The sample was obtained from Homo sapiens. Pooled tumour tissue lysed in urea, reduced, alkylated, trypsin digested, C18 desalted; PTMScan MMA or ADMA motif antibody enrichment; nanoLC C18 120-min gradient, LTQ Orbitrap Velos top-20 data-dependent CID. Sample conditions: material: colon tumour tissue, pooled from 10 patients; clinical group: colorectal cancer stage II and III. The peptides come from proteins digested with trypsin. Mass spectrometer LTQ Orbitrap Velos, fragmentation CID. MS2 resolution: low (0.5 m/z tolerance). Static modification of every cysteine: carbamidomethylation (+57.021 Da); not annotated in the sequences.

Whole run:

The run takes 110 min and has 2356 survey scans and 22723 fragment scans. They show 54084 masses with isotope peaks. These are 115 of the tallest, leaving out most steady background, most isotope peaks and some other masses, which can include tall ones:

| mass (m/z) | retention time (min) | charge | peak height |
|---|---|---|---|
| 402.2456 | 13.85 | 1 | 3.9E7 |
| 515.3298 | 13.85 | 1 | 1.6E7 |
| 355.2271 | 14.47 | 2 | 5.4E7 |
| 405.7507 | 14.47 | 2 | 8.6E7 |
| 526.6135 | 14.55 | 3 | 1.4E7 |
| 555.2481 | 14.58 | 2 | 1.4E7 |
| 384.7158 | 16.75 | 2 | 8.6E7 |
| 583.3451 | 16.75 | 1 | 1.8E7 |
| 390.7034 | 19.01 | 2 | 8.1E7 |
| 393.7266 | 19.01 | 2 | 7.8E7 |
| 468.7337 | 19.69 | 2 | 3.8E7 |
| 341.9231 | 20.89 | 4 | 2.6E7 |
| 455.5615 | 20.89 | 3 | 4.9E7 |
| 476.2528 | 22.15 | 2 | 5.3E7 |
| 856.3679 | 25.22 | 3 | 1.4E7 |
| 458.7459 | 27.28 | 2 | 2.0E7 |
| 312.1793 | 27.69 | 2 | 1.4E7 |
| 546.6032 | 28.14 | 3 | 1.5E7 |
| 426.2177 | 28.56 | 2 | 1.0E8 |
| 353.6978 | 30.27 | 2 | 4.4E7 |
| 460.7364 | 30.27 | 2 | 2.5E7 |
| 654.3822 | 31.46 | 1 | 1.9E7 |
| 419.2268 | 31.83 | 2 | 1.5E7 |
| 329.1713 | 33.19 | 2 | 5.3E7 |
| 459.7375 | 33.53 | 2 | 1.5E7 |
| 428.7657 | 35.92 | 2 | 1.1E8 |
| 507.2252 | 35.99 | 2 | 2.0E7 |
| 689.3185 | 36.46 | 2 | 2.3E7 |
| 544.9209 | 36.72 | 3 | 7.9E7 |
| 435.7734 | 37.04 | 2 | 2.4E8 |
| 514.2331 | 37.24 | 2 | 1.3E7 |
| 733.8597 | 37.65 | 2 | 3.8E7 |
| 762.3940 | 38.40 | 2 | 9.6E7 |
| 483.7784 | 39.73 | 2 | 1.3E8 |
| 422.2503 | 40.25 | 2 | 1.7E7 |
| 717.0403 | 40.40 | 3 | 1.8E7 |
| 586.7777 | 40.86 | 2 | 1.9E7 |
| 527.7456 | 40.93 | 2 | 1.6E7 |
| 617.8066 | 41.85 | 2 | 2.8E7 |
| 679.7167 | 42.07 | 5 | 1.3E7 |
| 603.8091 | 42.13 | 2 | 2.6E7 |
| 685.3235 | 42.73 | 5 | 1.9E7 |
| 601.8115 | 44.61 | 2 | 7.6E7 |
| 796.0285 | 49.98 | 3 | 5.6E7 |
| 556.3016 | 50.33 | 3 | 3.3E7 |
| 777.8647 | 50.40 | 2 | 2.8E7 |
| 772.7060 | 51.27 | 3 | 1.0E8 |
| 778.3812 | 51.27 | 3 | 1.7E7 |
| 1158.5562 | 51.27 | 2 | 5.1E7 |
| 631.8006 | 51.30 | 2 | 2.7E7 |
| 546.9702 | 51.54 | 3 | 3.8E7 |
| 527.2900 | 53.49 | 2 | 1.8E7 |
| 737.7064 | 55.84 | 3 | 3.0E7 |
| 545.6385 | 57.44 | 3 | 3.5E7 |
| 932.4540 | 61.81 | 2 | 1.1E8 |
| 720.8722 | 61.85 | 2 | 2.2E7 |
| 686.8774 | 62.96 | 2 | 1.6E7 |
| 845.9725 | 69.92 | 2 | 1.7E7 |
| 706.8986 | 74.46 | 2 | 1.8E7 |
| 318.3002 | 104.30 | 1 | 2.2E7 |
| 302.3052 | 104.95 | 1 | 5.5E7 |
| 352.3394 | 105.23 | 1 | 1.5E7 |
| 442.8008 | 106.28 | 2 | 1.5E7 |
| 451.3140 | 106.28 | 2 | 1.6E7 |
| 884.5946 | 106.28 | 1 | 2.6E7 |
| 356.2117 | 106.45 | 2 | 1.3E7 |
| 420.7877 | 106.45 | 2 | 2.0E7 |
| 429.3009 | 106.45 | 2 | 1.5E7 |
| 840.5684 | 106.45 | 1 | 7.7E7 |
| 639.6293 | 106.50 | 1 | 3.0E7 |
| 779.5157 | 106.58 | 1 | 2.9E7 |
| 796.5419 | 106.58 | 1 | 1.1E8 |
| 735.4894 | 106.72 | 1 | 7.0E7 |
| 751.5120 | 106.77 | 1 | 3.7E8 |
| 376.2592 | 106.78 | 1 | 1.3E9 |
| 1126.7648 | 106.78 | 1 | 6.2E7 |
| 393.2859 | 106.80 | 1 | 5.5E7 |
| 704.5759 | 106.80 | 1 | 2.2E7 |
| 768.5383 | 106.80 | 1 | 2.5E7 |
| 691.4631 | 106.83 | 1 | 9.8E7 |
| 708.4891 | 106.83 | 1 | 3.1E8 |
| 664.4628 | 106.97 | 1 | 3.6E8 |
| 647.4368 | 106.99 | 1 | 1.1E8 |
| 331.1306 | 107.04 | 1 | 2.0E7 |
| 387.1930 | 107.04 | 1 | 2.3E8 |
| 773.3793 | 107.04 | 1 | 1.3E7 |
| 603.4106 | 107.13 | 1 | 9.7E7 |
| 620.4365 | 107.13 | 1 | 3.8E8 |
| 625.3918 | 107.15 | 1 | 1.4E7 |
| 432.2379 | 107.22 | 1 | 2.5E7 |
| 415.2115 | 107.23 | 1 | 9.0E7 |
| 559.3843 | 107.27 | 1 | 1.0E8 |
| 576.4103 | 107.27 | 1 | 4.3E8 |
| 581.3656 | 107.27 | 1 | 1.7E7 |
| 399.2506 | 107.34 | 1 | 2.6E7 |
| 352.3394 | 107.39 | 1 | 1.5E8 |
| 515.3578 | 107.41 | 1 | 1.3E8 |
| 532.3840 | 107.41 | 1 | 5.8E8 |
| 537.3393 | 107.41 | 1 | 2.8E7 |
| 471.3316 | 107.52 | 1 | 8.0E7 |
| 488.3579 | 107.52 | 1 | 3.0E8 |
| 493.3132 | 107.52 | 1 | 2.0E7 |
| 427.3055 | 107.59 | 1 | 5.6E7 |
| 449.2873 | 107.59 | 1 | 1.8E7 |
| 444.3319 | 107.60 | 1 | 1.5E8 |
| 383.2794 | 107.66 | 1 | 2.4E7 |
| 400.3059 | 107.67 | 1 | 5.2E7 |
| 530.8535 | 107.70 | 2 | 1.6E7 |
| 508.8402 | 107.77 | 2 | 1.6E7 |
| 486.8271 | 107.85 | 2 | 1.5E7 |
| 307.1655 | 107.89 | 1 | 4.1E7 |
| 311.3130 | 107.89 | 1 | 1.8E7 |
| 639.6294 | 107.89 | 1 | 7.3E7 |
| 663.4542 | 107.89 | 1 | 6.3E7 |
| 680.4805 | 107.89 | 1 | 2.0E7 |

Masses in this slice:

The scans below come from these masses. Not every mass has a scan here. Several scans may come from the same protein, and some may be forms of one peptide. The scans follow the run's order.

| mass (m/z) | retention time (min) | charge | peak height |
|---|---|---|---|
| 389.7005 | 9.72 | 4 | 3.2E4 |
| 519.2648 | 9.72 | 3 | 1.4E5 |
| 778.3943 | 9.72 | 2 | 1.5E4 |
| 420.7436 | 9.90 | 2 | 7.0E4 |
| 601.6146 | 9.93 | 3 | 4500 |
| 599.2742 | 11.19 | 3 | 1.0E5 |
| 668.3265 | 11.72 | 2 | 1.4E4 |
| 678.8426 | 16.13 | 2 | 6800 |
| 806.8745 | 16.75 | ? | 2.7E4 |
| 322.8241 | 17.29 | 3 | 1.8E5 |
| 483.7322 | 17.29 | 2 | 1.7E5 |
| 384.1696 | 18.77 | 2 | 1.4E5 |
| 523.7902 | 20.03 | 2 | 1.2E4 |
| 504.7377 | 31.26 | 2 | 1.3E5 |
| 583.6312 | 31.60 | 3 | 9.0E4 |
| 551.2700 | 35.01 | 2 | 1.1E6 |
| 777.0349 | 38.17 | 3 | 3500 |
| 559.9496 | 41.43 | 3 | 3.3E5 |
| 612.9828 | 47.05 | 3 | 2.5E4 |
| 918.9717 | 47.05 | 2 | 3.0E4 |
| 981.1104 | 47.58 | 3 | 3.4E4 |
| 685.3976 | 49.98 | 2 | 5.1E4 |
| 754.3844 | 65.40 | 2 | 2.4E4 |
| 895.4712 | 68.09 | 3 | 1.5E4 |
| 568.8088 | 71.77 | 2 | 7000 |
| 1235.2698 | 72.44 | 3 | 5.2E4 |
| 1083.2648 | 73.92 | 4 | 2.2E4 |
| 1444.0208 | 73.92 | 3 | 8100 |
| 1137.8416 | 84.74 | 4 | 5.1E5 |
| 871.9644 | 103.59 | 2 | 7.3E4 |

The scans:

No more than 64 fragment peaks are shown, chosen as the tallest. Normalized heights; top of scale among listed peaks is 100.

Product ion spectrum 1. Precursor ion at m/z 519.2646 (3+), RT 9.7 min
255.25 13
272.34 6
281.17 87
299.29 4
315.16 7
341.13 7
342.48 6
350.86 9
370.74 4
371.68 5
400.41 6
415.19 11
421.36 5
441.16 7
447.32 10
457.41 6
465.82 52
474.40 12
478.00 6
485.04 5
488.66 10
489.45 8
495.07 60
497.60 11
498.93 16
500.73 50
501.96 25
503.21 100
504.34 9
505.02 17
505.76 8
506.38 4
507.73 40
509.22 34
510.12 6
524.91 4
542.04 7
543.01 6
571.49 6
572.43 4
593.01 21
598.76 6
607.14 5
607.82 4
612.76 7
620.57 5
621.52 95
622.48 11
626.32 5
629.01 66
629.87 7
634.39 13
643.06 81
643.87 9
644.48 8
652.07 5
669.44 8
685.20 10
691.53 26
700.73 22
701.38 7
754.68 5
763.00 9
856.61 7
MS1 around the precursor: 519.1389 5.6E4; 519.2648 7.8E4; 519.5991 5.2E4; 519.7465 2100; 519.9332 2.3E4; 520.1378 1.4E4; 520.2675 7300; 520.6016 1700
Peak annotations:
- 315.16: b3+
- 350.86: b7++
- 371.68: y10++
- 593.01: y15++
- 621.52: y16++
- 643.06: b17++
- 685.20: y9+
- 691.53: b18++
Leading candidate: SGR(me)GTGR(me)GGGGGGGGGAPR
How sure: very likely, 85%
Protein: Serine/arginine-rich splicing factor 1 (SRSF1, Q07955)

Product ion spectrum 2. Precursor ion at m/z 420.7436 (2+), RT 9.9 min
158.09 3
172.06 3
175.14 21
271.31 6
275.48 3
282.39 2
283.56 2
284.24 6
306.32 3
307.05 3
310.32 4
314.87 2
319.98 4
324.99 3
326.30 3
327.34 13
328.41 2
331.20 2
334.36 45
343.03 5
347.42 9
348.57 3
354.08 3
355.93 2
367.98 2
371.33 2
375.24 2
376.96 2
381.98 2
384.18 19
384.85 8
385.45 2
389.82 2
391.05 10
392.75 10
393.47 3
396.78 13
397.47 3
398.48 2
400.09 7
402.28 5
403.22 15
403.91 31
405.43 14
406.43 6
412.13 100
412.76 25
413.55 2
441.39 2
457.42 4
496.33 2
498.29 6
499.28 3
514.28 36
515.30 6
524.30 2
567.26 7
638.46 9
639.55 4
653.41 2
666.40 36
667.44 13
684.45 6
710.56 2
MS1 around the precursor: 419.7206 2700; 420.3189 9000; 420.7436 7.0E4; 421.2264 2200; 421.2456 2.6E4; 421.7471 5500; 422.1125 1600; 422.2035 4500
Peak annotations:
- 158.09: y1-NH3+
- 175.14: y1+
- 327.34: b3+
- 384.18: b4+
- 412.13: parent-H2O++
- 498.29: b6+
- 514.28: y6+
- 515.30: y6+ iso1
- 666.40: b8+
- 667.44: b8+ iso1
- 684.45: y7+
Leading candidate: VGR(me)GGGPAR
How sure: near certain, 99%
Protein: Protein Shroom1 (SHROOM1, Q2M3G4)

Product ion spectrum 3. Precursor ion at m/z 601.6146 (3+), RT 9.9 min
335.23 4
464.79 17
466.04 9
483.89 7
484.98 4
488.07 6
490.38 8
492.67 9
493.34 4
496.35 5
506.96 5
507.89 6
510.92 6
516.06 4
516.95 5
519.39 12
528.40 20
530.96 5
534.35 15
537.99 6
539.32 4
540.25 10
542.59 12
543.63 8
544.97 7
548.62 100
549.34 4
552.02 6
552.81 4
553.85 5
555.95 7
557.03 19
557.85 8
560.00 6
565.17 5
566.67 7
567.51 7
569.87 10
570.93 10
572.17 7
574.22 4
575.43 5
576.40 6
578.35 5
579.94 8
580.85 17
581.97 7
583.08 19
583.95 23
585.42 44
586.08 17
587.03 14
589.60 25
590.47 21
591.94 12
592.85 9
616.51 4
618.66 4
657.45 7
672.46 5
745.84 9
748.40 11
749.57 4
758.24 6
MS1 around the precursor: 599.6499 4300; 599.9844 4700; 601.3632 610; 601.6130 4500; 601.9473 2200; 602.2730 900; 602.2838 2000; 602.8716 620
Peak annotations:
- 490.38: y6+
- 492.67: b14++
- 519.39: b15-H2O++
- 528.40: b15++
- 557.03: b16++
- 585.42: b17++
- 748.40: y10+
- 749.57: y10+ iso1
Leading candidate: R(me)GGGAAGAGGGGSGAGGGSGGSGGR
How sure: very likely, 90%
Protein: Kelch domain-containing protein 10 (KLHDC10, Q6PID8)

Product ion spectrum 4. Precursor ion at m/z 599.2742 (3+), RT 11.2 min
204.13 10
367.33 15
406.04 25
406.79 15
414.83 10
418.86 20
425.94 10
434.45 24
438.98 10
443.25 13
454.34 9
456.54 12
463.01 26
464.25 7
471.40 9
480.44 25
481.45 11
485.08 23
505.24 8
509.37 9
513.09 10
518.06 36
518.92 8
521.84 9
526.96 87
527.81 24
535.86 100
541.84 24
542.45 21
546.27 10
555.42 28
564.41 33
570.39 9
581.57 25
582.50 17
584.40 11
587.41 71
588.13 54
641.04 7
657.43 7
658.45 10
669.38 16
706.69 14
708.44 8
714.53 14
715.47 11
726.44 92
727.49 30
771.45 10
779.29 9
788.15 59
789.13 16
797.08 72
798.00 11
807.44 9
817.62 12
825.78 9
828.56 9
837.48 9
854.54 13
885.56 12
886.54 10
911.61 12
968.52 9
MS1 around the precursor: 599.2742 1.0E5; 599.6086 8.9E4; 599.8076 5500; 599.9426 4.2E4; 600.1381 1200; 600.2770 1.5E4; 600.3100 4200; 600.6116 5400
Peak annotations:
- 204.13: y2+
- 367.33: y3+
- 414.83: b11++
- 443.25: b12++
- 485.08: y10++
- 526.96: b14-H2O++
- 535.86: b14++
- 541.84: y12++
- 564.41: b15++
- 570.39: y13++
- 657.43: b8+
- 658.45: b17++
- 669.38: y6+
- 708.44: y7-H2O+
- 714.53: b9+
- 726.44: y7+
- 727.49: y7+ iso1
- 771.45: b10+
- 788.15: b19-H2O++
- 797.08: b19++
- 825.78: b20++
- 828.56: b11+
- 837.48: y8-NH3+
- 854.54: y8+
- 885.56: b12+
- 911.61: y9+
- 968.52: y10+
Leading candidate: GNR(me)GSGGGGGGGGQGSTNYGK
How sure: near certain, 99%
Protein: a variant or close relative of Heterogeneous nuclear ribonucleoprotein A/B (HNRNPAB, Q99729)

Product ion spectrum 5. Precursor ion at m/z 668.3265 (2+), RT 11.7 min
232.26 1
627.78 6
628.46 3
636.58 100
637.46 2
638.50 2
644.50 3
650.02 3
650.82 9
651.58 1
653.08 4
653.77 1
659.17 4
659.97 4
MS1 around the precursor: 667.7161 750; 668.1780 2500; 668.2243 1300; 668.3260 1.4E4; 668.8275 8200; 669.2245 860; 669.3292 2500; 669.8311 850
Peak annotations:
- 232.26: y2+
- 636.58: y5+
- 637.46: y5+ iso1
Leading candidate: LGSGR(me)GTGQM(ox)EGR
How sure: long shot, 35%
Protein: Ras GTPase-activating protein-binding protein 2 (G3BP2, Q9UN86), if the peptide is right

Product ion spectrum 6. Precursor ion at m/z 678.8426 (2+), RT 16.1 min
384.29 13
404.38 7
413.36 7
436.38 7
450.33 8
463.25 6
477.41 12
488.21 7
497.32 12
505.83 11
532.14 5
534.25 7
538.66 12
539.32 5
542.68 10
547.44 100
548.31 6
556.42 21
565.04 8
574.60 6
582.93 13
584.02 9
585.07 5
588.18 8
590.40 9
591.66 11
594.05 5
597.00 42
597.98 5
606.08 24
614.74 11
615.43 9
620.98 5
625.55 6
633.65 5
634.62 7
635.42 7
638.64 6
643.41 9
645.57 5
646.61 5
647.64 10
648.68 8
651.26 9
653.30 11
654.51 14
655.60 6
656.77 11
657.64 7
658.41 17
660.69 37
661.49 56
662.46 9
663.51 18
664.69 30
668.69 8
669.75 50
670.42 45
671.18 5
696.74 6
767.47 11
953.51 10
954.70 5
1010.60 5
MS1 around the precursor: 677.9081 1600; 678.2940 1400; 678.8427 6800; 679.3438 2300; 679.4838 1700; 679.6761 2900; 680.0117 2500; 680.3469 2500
Peak annotations:
- 404.38: y4+
- 556.42: b11++ or y11-H2O++
- 590.40: y5+
- 635.42: b7-H2O+
- 653.30: b7+
- 669.75: parent-H2O++
- 767.47: b8+
- 953.51: b9+
- 954.70: b9+ iso1
- 1010.60: b10+
Leading candidate: R(me)GGSGSHNWGTVK
How sure: very likely, 95%
Protein: SERPINE1 mRNA-binding protein 1 (SERBP1, Q8NC51)

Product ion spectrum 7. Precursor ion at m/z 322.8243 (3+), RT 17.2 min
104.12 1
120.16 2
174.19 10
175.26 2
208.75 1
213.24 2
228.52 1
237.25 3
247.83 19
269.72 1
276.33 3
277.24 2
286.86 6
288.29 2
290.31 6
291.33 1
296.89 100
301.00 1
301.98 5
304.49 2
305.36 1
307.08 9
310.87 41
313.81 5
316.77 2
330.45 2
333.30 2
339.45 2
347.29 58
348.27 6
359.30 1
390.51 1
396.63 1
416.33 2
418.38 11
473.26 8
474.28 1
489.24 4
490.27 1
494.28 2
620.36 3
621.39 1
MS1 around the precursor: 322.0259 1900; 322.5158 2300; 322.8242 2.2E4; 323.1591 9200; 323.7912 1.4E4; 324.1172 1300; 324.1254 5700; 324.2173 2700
Peak annotations:
- 120.16: imm. F
- 174.19: y3++
- 237.25: b5++
- 247.83: y4++
- 276.33: y5++
- 290.31: y2+
- 310.87: b6++
- 347.29: y3+
- 416.33: b4+
- 418.38: y8++
- 473.26: b5+
- 474.28: b5+ iso1
- 494.28: y4+
- 620.36: b6+
- 621.39: b6+ iso1
Leading candidate: MR(me)GGGFGDR
How sure: near certain, 99%
Protein: Probable ATP-dependent RNA helicase DDX17 (DDX17, Q92841)

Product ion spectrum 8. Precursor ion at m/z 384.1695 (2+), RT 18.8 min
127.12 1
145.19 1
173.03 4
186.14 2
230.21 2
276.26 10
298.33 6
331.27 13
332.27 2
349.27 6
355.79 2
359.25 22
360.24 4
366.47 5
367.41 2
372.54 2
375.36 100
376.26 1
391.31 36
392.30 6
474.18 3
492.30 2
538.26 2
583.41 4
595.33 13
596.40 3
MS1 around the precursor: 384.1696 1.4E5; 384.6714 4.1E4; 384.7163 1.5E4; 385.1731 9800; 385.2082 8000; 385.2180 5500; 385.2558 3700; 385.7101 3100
Peak annotations:
- 145.19: a2+
- 173.03: b2+
- 276.26: y2+
- 298.33: y5++
- 349.27: a4+
- 359.25: b4-H2O+
- 375.36: parent-H2O++
- 391.31: y3+
- 392.30: y3+ iso1
- 474.18: b5-H2O+
- 492.30: b5+
- 538.26: y4+
- 595.33: y5+
- 596.40: y5+ iso1
Leading candidate: GDGFDSR(me)
How sure: near certain, 98%
Protein: SERPINE1 mRNA-binding protein 1 (SERBP1, Q8NC51)

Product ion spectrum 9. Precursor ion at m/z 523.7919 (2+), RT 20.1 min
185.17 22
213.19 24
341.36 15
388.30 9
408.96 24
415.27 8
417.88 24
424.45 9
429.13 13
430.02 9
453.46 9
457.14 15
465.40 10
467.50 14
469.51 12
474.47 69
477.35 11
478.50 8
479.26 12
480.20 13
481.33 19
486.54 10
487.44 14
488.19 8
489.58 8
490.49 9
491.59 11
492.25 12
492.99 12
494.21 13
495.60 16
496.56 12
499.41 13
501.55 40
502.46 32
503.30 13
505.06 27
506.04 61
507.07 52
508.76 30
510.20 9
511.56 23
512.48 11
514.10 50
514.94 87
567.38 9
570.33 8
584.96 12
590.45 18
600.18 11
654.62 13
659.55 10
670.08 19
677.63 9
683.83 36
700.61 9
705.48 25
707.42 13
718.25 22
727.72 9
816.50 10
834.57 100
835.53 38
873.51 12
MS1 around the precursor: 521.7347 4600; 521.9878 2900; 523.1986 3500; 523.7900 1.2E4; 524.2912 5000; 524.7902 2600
Peak annotations:
- 185.17: a2+
- 213.19: b2+
- 388.30: y3+
- 417.88: y7++
- 474.47: y8++
- 514.94: parent-H2O++
- 590.45: y5+
- 705.48: y6+
- 816.50: y7-H2O+
- 834.57: y7+
- 835.53: y7+ iso1
Leading candidate: VLEDSDLKK
How sure: likely, 80%
Protein: Endoplasmic reticulum chaperone BiP (HSPA5, P11021), if the peptide is right

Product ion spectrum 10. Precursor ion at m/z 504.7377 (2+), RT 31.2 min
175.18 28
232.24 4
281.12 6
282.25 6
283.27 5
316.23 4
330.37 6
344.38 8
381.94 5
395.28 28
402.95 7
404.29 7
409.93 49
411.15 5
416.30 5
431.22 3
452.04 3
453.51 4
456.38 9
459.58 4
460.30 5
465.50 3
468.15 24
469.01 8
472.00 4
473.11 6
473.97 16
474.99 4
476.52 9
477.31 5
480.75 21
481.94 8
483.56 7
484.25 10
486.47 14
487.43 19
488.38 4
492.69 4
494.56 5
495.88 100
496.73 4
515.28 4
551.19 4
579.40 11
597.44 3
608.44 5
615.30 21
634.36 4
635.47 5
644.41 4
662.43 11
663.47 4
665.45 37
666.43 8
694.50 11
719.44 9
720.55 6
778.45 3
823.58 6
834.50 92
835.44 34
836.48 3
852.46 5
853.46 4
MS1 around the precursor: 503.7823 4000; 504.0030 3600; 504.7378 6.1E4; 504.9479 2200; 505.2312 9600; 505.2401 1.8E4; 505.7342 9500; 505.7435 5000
Peak annotations:
- 175.18: y1+
- 316.23: a2+
- 344.38: b2+
- 495.88: parent-H2O++
- 515.28: b5+
- 608.44: y6+
- 644.41: b6-H2O+
- 662.43: b6+
- 663.47: b6+ iso1
- 665.45: y7+
- 666.43: y7+ iso1
- 719.44: b7+
- 834.50: b8+
Leading candidate: (ac)-MR(me)GGGFGDR
How sure: near certain, 99%
Protein: Probable ATP-dependent RNA helicase DDX17 (DDX17, Q92841)

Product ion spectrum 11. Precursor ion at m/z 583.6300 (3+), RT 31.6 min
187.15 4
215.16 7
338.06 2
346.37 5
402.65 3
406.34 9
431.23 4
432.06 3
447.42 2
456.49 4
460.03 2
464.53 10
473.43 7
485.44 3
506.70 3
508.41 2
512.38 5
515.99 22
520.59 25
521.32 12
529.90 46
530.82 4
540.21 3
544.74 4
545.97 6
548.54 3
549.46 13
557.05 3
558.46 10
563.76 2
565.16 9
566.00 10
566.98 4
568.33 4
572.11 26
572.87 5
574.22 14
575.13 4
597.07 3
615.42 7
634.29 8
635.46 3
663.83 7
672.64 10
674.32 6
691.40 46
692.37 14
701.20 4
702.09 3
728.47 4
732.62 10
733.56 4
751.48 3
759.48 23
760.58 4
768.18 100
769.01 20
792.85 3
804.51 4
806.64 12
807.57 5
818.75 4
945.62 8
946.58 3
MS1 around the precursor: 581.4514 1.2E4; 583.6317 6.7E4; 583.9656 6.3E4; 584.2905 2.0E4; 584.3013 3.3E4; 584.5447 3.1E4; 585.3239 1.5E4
Peak annotations:
- 187.15: a2+
- 215.16: b2+
- 406.34: y4+
- 460.03: y10++
- 464.53: b11-H2O++
- 473.43: b11++
- 529.90: b12++
- 549.46: b13-H2O++
- 558.46: b13++
- 574.22: y14++
- 615.42: b14++
- 634.29: y6+
- 635.46: y6+ iso1
- 672.64: b15++
- 691.40: y7+
- 692.37: y7+ iso1
- 701.20: b16++
- 732.62: y16++
- 768.18: y17++
- 804.51: y8+
- 945.62: b11+
- 946.58: b11+ iso1
Leading candidate: TLAFR(me)GGGGGGLGNNGSSR
How sure: near certain, 99%
Protein: Zinc finger and BTB domain-containing protein 10 (ZBTB10, Q96DT7)

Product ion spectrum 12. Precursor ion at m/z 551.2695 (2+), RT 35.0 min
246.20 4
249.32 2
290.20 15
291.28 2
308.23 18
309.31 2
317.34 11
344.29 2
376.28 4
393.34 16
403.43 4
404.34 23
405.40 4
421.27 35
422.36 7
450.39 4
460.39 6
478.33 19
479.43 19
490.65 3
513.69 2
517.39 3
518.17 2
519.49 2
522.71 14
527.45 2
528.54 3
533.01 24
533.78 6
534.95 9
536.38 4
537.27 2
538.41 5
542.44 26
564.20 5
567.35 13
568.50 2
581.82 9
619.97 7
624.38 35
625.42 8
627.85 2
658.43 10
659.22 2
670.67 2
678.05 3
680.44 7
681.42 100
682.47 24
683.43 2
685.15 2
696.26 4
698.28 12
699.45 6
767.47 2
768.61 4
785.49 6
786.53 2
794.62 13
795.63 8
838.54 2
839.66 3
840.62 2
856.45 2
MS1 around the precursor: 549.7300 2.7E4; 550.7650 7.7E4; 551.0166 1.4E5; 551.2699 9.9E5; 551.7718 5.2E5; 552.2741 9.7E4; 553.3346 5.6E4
Peak annotations:
- 246.20: y2+
- 290.20: b3-H2O+
- 308.23: b3+
- 317.34: y3+
- 393.34: a4+
- 403.43: b4-H2O+
- 404.34: y4+
- 405.40: y4+ iso1
- 421.27: b4+
- 422.36: b4+ iso1
- 460.39: b5-H2O+
- 478.33: b5+
- 479.43: y9++
- 517.39: b6-H2O+
- 542.44: parent-H2O++
- 567.35: y5+
- 568.50: y5+ iso1
- 624.38: y6+
- 625.42: y6+ iso1
- 680.44: b7-H2O+
- 681.42: y7+
- 682.47: y7+ iso1
- 698.28: b7+
- 699.45: b7+ iso1
- 767.47: b8-H2O+
- 785.49: b8+
- 786.53: b8+ iso1
- 794.62: y8+
- 795.63: y8+ iso1
- 856.45: b9+
Leading candidate: GSYLGGYSAGR(me)
How sure: near certain, 99%
Protein: RNA-binding protein 47 (RBM47, A0AV96)

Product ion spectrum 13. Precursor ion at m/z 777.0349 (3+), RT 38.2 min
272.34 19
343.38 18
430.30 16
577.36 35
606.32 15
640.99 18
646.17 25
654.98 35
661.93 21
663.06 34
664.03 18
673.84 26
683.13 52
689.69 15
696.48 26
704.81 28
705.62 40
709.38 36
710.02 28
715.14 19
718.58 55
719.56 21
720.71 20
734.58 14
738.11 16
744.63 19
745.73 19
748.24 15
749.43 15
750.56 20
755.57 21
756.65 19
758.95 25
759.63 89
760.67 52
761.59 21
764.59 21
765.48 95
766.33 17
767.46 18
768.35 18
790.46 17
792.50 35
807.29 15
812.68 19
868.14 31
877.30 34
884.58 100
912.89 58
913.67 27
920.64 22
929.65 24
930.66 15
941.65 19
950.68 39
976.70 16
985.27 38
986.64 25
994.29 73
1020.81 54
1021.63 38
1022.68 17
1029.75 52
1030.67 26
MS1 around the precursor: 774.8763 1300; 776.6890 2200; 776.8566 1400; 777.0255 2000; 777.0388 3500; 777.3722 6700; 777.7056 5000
Peak annotations:
- 272.34: y2+
- 343.38: y3+
- 430.30: y4+
- 577.36: y5+
- 654.98: b12++
- 705.62: b13++ or y6+
- 790.46: b7+
- 792.50: y7+
- 877.30: b16++
- 920.64: y8+
- 941.65: b17-H2O++
- 950.68: b17++
- 994.29: b18++
- 1029.75: b19++
Leading candidate: RPSFSNTPNSGYTQSQFSAPR
How sure: near certain, 99%
Protein: Caprin-1 (CAPRIN1, Q14444)

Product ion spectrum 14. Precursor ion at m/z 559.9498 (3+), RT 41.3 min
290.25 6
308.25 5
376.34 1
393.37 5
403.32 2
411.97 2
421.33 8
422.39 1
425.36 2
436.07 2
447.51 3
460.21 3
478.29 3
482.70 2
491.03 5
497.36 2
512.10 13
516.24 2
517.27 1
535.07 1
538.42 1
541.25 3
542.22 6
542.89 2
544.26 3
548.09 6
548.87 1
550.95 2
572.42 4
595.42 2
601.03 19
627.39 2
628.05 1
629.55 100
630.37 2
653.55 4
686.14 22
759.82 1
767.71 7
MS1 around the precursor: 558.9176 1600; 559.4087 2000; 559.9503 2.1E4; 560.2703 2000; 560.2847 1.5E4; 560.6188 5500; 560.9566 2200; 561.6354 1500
Relative to scan 12, this peptide measures about 576.30 Da heavier. Recurring here: that scan's b3+, b4+ and b5+. Moved by the same mass, divided by the ion's charge: that scan's y9++ to 767.71 (y14++ here).
Peak annotations:
- 290.25: b3-H2O+
- 308.25: b3+
- 421.33: b4+
- 422.39: b4+ iso1
- 425.36: y3+
- 447.51: y8++
- 478.29: b5+
- 491.03: y9++
- 512.10: y14+++
- 572.42: y10++
- 601.03: y11++
- 627.39: b13++
- 629.55: y12++
- 686.14: y13++
- 767.71: y14++
Leading candidate: GSYLGGYSAGR(me)GIYSR
How sure: near certain, 99%
Protein: RNA-binding protein 47 (RBM47, A0AV96)

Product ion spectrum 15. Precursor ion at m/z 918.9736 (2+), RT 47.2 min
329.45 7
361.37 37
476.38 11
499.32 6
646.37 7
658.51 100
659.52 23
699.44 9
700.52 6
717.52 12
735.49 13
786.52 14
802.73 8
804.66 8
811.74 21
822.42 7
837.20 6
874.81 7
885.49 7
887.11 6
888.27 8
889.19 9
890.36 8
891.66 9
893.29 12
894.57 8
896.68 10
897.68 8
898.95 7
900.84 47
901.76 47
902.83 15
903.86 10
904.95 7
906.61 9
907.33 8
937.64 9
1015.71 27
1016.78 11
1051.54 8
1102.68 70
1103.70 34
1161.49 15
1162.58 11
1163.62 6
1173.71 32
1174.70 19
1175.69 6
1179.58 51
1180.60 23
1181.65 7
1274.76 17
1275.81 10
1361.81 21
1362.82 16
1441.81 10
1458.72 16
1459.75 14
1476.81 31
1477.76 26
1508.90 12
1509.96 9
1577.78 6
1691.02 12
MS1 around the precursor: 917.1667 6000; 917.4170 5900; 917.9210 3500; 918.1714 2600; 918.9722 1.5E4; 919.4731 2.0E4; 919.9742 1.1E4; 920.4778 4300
Peak annotations:
- 329.45: b3+
- 361.37: y3+
- 476.38: b4+
- 499.32: y9-H2O++
- 646.37: b6-H2O+
- 658.51: y6+
- 659.52: y6+ iso1
- 717.52: b7-H2O+
- 735.49: b7+
- 786.52: y7+
- 802.73: y15-H2O++
- 811.74: y15++
- 822.42: b8+
- 900.84: y8+
- 937.64: b9+
- 1015.71: y9+
- 1016.78: y9+ iso1
- 1051.54: b10+
- 1102.68: y10+
- 1103.70: y10+ iso1
- 1173.71: y11+
- 1174.70: y11+ iso1
- 1179.58: b11+
- 1180.60: b11+ iso1
- 1274.76: y12+
- 1275.81: y12+ iso1
- 1361.81: y13+
- 1362.82: y13+ iso1
- 1458.72: b14-H2O+
- 1476.81: b14+
- 1477.76: b14+ iso1
- 1508.90: y14+
- 1509.96: y14+ iso1
- 1577.78: b15+
- 1691.02: b16+
Leading candidate: SQIFSTASDNQPTVTIK
How sure: near certain, 99%
Protein: Endoplasmic reticulum chaperone BiP (HSPA5, P11021)

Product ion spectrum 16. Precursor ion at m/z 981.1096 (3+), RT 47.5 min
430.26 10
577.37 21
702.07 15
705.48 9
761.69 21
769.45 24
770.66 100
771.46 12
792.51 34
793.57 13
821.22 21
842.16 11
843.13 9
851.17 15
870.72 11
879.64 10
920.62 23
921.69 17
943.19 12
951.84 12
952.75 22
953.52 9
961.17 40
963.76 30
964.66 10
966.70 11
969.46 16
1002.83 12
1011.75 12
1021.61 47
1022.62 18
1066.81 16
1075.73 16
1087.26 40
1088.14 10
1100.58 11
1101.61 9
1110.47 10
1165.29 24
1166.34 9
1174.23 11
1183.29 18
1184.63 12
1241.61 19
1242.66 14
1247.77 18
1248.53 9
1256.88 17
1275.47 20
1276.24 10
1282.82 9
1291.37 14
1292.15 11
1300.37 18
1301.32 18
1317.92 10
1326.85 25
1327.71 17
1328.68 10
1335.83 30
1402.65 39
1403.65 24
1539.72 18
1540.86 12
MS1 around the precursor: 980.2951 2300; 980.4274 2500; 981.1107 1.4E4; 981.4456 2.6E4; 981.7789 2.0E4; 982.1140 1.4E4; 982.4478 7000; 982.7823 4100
Against scan 13, this peptide measures about 612.22 Da heavier. The peaks in common include that scan's y4+, y5+, y7+ and y8+. Shifted by that mass, divided by the ion's charge: scan 13's b7+ to 1402.65 (b13+ here), b12++ to 961.17 (b18++ here), b16++ to 1183.29 (b22++ here), b17++ to 1256.88 (b23++ here), b18++ to 1300.37 (b24++ here).
Peak annotations:
- 430.26: y4+
- 577.37: y5+
- 702.07: b13++
- 705.48: y6+
- 769.45: b7+
- 770.66: y14++
- 792.51: y7+
- 793.57: y7+ iso1
- 821.22: y15++
- 842.16: b16-H2O++
- 851.17: b16++
- 879.64: b17++
- 920.62: y8+
- 961.17: b18++
- 1011.75: b19++
- 1021.61: y9+
- 1022.62: y9+ iso1
- 1075.73: b20++
- 1087.26: y20++
- 1100.58: b10+
- 1101.61: b10+ iso1
- 1165.29: y21++
- 1174.23: b22-H2O++
- 1183.29: b22++
- 1184.63: y10+
- 1241.61: y11+
- 1242.66: y11+ iso1
- 1247.77: b23-H2O++
- 1256.88: b23++
- 1275.47: y23++
- 1300.37: b24++
- 1326.85: b25-H2O++
- 1335.83: b25++
- 1402.65: b13+
- 1403.65: b13+ iso1
- 1539.72: y14+
- 1540.86: y14+ iso1
Leading candidate: GGYDGYRPSFSNTPNSGYTQSQFSAPR
How sure: near certain, 99%
Protein: Caprin-1 (CAPRIN1, Q14444)

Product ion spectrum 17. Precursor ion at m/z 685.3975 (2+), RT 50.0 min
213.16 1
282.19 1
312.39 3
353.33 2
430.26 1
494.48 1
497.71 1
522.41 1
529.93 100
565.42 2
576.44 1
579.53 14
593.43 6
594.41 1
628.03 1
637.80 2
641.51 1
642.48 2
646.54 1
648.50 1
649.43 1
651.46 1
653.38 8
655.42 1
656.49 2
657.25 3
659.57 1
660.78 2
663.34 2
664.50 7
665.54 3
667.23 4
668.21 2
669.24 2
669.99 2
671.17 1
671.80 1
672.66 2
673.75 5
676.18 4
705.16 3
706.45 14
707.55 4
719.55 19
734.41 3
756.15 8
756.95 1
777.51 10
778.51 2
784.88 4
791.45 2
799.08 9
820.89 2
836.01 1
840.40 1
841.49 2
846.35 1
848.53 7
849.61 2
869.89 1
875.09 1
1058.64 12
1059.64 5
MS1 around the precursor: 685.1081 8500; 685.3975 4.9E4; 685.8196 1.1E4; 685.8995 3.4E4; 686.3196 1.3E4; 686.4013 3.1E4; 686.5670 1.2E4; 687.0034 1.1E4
Peak annotations:
- 312.39: b3+
- 529.93: y10++
- 579.53: y11++
- 593.43: b6+
- 594.41: b6+ iso1
- 664.50: b7+
- 665.54: b7+ iso1
- 706.45: y6+
- 707.55: y6+ iso1
- 777.51: y7+
- 778.51: y7+ iso1
- 1058.64: y10+
- 1059.64: y10+ iso1
Leading candidate: VLVPLAAPSM(ox)SVR(me)
How sure: near certain, 99%
Protein: Protein capicua homolog (CIC, Q96RK0)

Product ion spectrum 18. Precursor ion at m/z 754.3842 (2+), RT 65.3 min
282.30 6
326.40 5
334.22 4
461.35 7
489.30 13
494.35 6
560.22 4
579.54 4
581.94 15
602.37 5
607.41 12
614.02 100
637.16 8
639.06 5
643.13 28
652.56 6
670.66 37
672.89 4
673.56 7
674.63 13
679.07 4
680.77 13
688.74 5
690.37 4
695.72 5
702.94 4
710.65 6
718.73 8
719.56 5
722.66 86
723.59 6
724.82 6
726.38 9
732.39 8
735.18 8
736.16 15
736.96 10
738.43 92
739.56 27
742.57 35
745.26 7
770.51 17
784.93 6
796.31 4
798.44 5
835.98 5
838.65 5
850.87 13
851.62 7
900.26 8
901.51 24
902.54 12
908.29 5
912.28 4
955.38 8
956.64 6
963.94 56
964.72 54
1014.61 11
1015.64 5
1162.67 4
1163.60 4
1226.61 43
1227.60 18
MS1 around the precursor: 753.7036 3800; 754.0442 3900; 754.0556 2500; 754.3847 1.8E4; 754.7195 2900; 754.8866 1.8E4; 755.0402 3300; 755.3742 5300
Peak annotations:
- 282.30: b3+
- 607.41: b6+
- 614.02: y10++
- 670.66: y11++
- 738.43: y6+
- 739.56: y6+ iso1
- 770.51: b7+
- 901.51: y7+
- 902.54: y7+ iso1
- 1014.61: y8+ or b9+
- 1226.61: y10+
- 1227.60: y10+ iso1
Leading candidate: APLPDLYPFGTM(ox)R(me)
How sure: near certain, 98%
Protein: Probable ATP-dependent RNA helicase DDX17 (DDX17, Q92841)

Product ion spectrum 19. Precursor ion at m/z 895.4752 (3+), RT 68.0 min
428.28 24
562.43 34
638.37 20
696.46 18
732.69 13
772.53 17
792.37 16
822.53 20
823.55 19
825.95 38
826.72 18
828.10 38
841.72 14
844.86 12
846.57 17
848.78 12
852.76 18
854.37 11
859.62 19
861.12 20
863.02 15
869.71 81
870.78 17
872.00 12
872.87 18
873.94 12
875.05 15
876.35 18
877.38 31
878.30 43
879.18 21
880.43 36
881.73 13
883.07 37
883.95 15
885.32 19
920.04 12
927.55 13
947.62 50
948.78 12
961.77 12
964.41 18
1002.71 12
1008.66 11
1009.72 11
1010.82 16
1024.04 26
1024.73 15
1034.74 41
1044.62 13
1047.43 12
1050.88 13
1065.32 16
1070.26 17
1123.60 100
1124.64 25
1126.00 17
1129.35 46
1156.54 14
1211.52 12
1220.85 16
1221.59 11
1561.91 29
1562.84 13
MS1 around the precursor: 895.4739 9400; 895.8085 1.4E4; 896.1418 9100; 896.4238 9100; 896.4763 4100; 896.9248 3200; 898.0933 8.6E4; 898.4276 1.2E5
Peak annotations:
- 428.28: y4+ or b6+
- 562.43: y11++
- 638.37: b8+
- 772.53: b17-H2O++
- 825.95: y16++
- 869.71: y17++
- 927.55: y9+
- 947.62: b11+
- 948.78: b11+ iso1
- 1024.04: y20++
- 1034.74: b12+
- 1065.32: b23++
- 1123.60: y11+
- 1124.64: y11+ iso1
- 1129.35: y22++ or b24++
- 1221.59: y24++
- 1561.91: b17+
- 1562.84: b17+ iso1
Leading candidate: GGGAGQPLPLVSPPFSVPVQN(deam)GAQPPSK
How sure: likely, 75%
Alternative assignments: GGGAGQPLPLVSPPFSVPVQ(deam)NGAQPPSK (long shot, 10%)
Too few site-determining ions to place the modification firmly.
Protein: Protein capicua homolog (CIC, Q96RK0)

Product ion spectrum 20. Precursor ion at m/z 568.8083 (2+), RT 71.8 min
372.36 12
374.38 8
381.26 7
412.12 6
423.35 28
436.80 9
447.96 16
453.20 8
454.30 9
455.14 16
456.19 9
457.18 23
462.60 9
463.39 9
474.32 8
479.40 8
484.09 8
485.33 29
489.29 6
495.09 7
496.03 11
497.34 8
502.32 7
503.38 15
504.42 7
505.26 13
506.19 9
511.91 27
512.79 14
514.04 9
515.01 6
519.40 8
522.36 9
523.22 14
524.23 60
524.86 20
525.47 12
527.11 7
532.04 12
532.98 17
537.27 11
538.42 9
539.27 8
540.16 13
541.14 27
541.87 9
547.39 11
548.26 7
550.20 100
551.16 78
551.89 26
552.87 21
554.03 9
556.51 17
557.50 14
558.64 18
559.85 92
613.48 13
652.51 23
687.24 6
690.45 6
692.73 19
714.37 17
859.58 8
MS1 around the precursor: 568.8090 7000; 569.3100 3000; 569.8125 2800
Peak annotations:
- 372.36: b3+
- 423.35: y3+
- 485.33: b4+
- 524.23: y4+
- 559.85: parent-H2O++
- 613.48: b5+
- 652.51: y5+
- 714.37: b6+
- 859.58: b7-H2O+
Leading candidate: (pyro)-QLFLQTYAR(me)
How sure: very likely, 95%
Protein: Coatomer subunit alpha (COPA, P53621)

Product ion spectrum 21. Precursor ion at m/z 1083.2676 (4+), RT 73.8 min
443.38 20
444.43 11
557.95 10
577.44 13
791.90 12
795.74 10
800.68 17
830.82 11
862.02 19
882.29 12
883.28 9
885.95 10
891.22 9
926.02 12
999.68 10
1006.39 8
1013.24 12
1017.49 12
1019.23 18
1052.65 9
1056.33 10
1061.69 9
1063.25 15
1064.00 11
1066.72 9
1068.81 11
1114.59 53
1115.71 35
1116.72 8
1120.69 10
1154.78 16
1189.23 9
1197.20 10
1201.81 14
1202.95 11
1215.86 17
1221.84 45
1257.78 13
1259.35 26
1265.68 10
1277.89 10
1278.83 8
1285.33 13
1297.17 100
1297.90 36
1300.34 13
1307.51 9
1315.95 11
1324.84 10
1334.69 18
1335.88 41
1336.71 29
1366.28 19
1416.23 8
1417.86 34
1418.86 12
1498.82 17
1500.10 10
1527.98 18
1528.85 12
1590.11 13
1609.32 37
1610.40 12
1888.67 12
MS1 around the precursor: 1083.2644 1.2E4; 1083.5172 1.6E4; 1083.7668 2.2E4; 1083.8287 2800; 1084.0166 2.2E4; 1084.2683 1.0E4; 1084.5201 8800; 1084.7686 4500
Peak annotations:
- 443.38: y4+
- 557.95: y10++
- 577.44: b13++
- 800.68: b17++
- 882.29: b18++
- 1017.49: y9+
- 1063.25: b21++
- 1114.59: y10+
- 1115.71: y10+ iso1
- 1277.89: y11+
- 1278.83: y11+ iso1
- 1300.34: b25++
- 1334.69: y12+
- 1335.88: b26++
- 1366.28: y23++
- 1498.82: b28++
- 1888.67: y33++
Leading candidate: AAR(me)GGGAAEAAQQPSYVYSCDPYTLAYYGYPYNALIGPNR
How sure: very likely, 90%
Protein: RNA-binding protein 47 (RBM47, A0AV96)

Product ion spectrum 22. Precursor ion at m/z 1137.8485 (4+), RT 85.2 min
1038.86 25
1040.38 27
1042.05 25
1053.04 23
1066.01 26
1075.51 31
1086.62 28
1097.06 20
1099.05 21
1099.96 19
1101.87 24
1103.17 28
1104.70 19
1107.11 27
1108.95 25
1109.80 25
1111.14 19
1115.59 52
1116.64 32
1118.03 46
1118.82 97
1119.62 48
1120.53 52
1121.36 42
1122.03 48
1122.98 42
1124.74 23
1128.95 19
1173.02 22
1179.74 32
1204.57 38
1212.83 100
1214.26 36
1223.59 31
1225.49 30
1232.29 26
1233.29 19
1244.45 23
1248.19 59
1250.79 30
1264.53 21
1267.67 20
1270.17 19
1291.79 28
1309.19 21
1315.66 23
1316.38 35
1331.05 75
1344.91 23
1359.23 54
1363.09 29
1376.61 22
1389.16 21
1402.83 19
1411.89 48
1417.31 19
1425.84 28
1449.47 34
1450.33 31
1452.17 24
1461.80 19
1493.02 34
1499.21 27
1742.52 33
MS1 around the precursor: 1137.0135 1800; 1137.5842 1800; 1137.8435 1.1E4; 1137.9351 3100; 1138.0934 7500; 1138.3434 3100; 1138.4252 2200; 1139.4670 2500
Peak annotations: none made
Leading candidate: no reliable match

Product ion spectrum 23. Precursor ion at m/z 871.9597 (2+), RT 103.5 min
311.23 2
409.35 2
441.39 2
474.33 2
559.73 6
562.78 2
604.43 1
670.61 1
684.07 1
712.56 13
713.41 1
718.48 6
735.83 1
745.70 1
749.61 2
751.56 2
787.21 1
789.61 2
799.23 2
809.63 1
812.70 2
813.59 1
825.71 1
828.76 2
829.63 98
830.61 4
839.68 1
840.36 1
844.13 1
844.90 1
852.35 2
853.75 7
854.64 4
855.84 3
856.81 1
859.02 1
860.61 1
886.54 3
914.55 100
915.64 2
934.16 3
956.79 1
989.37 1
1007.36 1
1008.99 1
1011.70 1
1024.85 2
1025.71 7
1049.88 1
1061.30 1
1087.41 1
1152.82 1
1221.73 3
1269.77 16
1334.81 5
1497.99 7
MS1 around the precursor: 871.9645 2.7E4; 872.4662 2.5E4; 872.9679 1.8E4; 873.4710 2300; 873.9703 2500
Peak annotations:
- 311.23: b2+
- 409.35: y3+
- 474.33: b3+
- 718.48: b5+
- 829.63: y7+
- 830.61: y7+ iso1
- 886.54: a7+
- 914.55: b7+
- 915.64: b7+ iso1
- 1025.71: y9+
- 1221.73: b10+
- 1269.77: y11+
- 1334.81: b11+
- 1497.99: b12+
Leading candidate: YFYPFPVPPLLYQV
How sure: near certain, 99%
Protein: Double-stranded RNA-binding protein Staufen homolog 1 (STAU1, O95793)

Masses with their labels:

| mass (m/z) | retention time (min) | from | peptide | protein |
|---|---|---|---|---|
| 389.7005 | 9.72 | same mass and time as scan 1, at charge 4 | SGR(me)GTGR(me)GGGGGGGGGAPR | SRSF1 |
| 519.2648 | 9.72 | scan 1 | SGR(me)GTGR(me)GGGGGGGGGAPR | SRSF1 |
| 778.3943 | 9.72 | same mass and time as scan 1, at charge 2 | SGR(me)GTGR(me)GGGGGGGGGAPR | SRSF1 |
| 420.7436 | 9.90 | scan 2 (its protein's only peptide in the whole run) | VGR(me)GGGPAR | SHROOM1 (rests on one peptide) |
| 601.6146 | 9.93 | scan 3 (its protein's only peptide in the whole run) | R(me)GGGAAGAGGGGSGAGGGSGGSGGR | KLHDC10 (rests on one peptide) |
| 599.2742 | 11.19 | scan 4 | GNR(me)GSGGGGGGGGQGSTNYGK | a variant or close relative of HNRNPAB |
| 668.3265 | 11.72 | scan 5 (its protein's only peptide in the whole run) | LGSGR(me)GTGQM(ox)EGR (only a guess) | G3BP2, if the peptide is right (rests on one peptide) |
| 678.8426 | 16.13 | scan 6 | R(me)GGSGSHNWGTVK | SERBP1 |
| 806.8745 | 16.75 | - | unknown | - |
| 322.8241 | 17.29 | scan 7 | MR(me)GGGFGDR | DDX17 |
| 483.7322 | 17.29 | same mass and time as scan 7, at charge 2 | MR(me)GGGFGDR | DDX17 |
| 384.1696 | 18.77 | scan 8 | GDGFDSR(me) | SERBP1 |
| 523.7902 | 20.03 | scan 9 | VLEDSDLKK (uncertain) | HSPA5, if the peptide is right |
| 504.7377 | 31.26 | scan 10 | (ac)-MR(me)GGGFGDR | DDX17 |
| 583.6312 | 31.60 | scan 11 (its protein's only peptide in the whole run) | TLAFR(me)GGGGGGLGNNGSSR | ZBTB10 (rests on one peptide) |
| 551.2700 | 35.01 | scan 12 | GSYLGGYSAGR(me) | RBM47 |
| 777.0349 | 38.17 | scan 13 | RPSFSNTPNSGYTQSQFSAPR | CAPRIN1 |
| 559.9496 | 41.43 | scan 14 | GSYLGGYSAGR(me)GIYSR | RBM47 |
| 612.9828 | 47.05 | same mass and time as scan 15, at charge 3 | SQIFSTASDNQPTVTIK | HSPA5 |
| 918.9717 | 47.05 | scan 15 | SQIFSTASDNQPTVTIK | HSPA5 |
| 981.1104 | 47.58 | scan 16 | GGYDGYRPSFSNTPNSGYTQSQFSAPR | CAPRIN1 |
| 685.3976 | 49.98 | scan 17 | VLVPLAAPSM(ox)SVR(me) | CIC |
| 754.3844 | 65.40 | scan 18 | APLPDLYPFGTM(ox)R(me) | DDX17 |
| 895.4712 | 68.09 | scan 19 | GGGAGQPLPLVSPPFSVPVQN(deam)GAQPPSK (site uncertain) | CIC |
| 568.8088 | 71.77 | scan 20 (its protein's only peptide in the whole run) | (pyro)-QLFLQTYAR(me) | COPA (rests on one peptide) |
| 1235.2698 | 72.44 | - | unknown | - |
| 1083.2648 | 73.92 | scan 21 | AAR(me)GGGAAEAAQQPSYVYSCDPYTLAYYGYPYNALIGPNR | RBM47 |
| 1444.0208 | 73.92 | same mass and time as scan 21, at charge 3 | AAR(me)GGGAAEAAQQPSYVYSCDPYTLAYYGYPYNALIGPNR | RBM47 |
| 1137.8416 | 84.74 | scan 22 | unknown | - |
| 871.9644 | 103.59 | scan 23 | YFYPFPVPPLLYQV | STAU1 |

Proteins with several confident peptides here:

- Scans 6 and 8: 2 peptides of SERPINE1 mRNA-binding protein 1 (SERBP1, Q8NC51). These scans cover residues 182-188 and 216-228 of its 408 residues.
- Scans 7, 10 and 18: 2 peptides of Probable ATP-dependent RNA helicase DDX17 (DDX17, Q92841). These scans cover residues 69-88 of its 729 residues.
- Scans 12, 14 and 21: 3 peptides of RNA-binding protein 47 (RBM47, A0AV96). These scans cover residues 330-369 and 395-410 of its 593 residues.
- Scans 13 and 16: 2 peptides of Caprin-1 (CAPRIN1, Q14444). These scans cover residues 634-660 of its 709 residues.
- Scans 17 and 19: 2 peptides of Protein capicua homolog (CIC, Q96RK0). These scans cover residues 1831-1871 of its 2517 residues.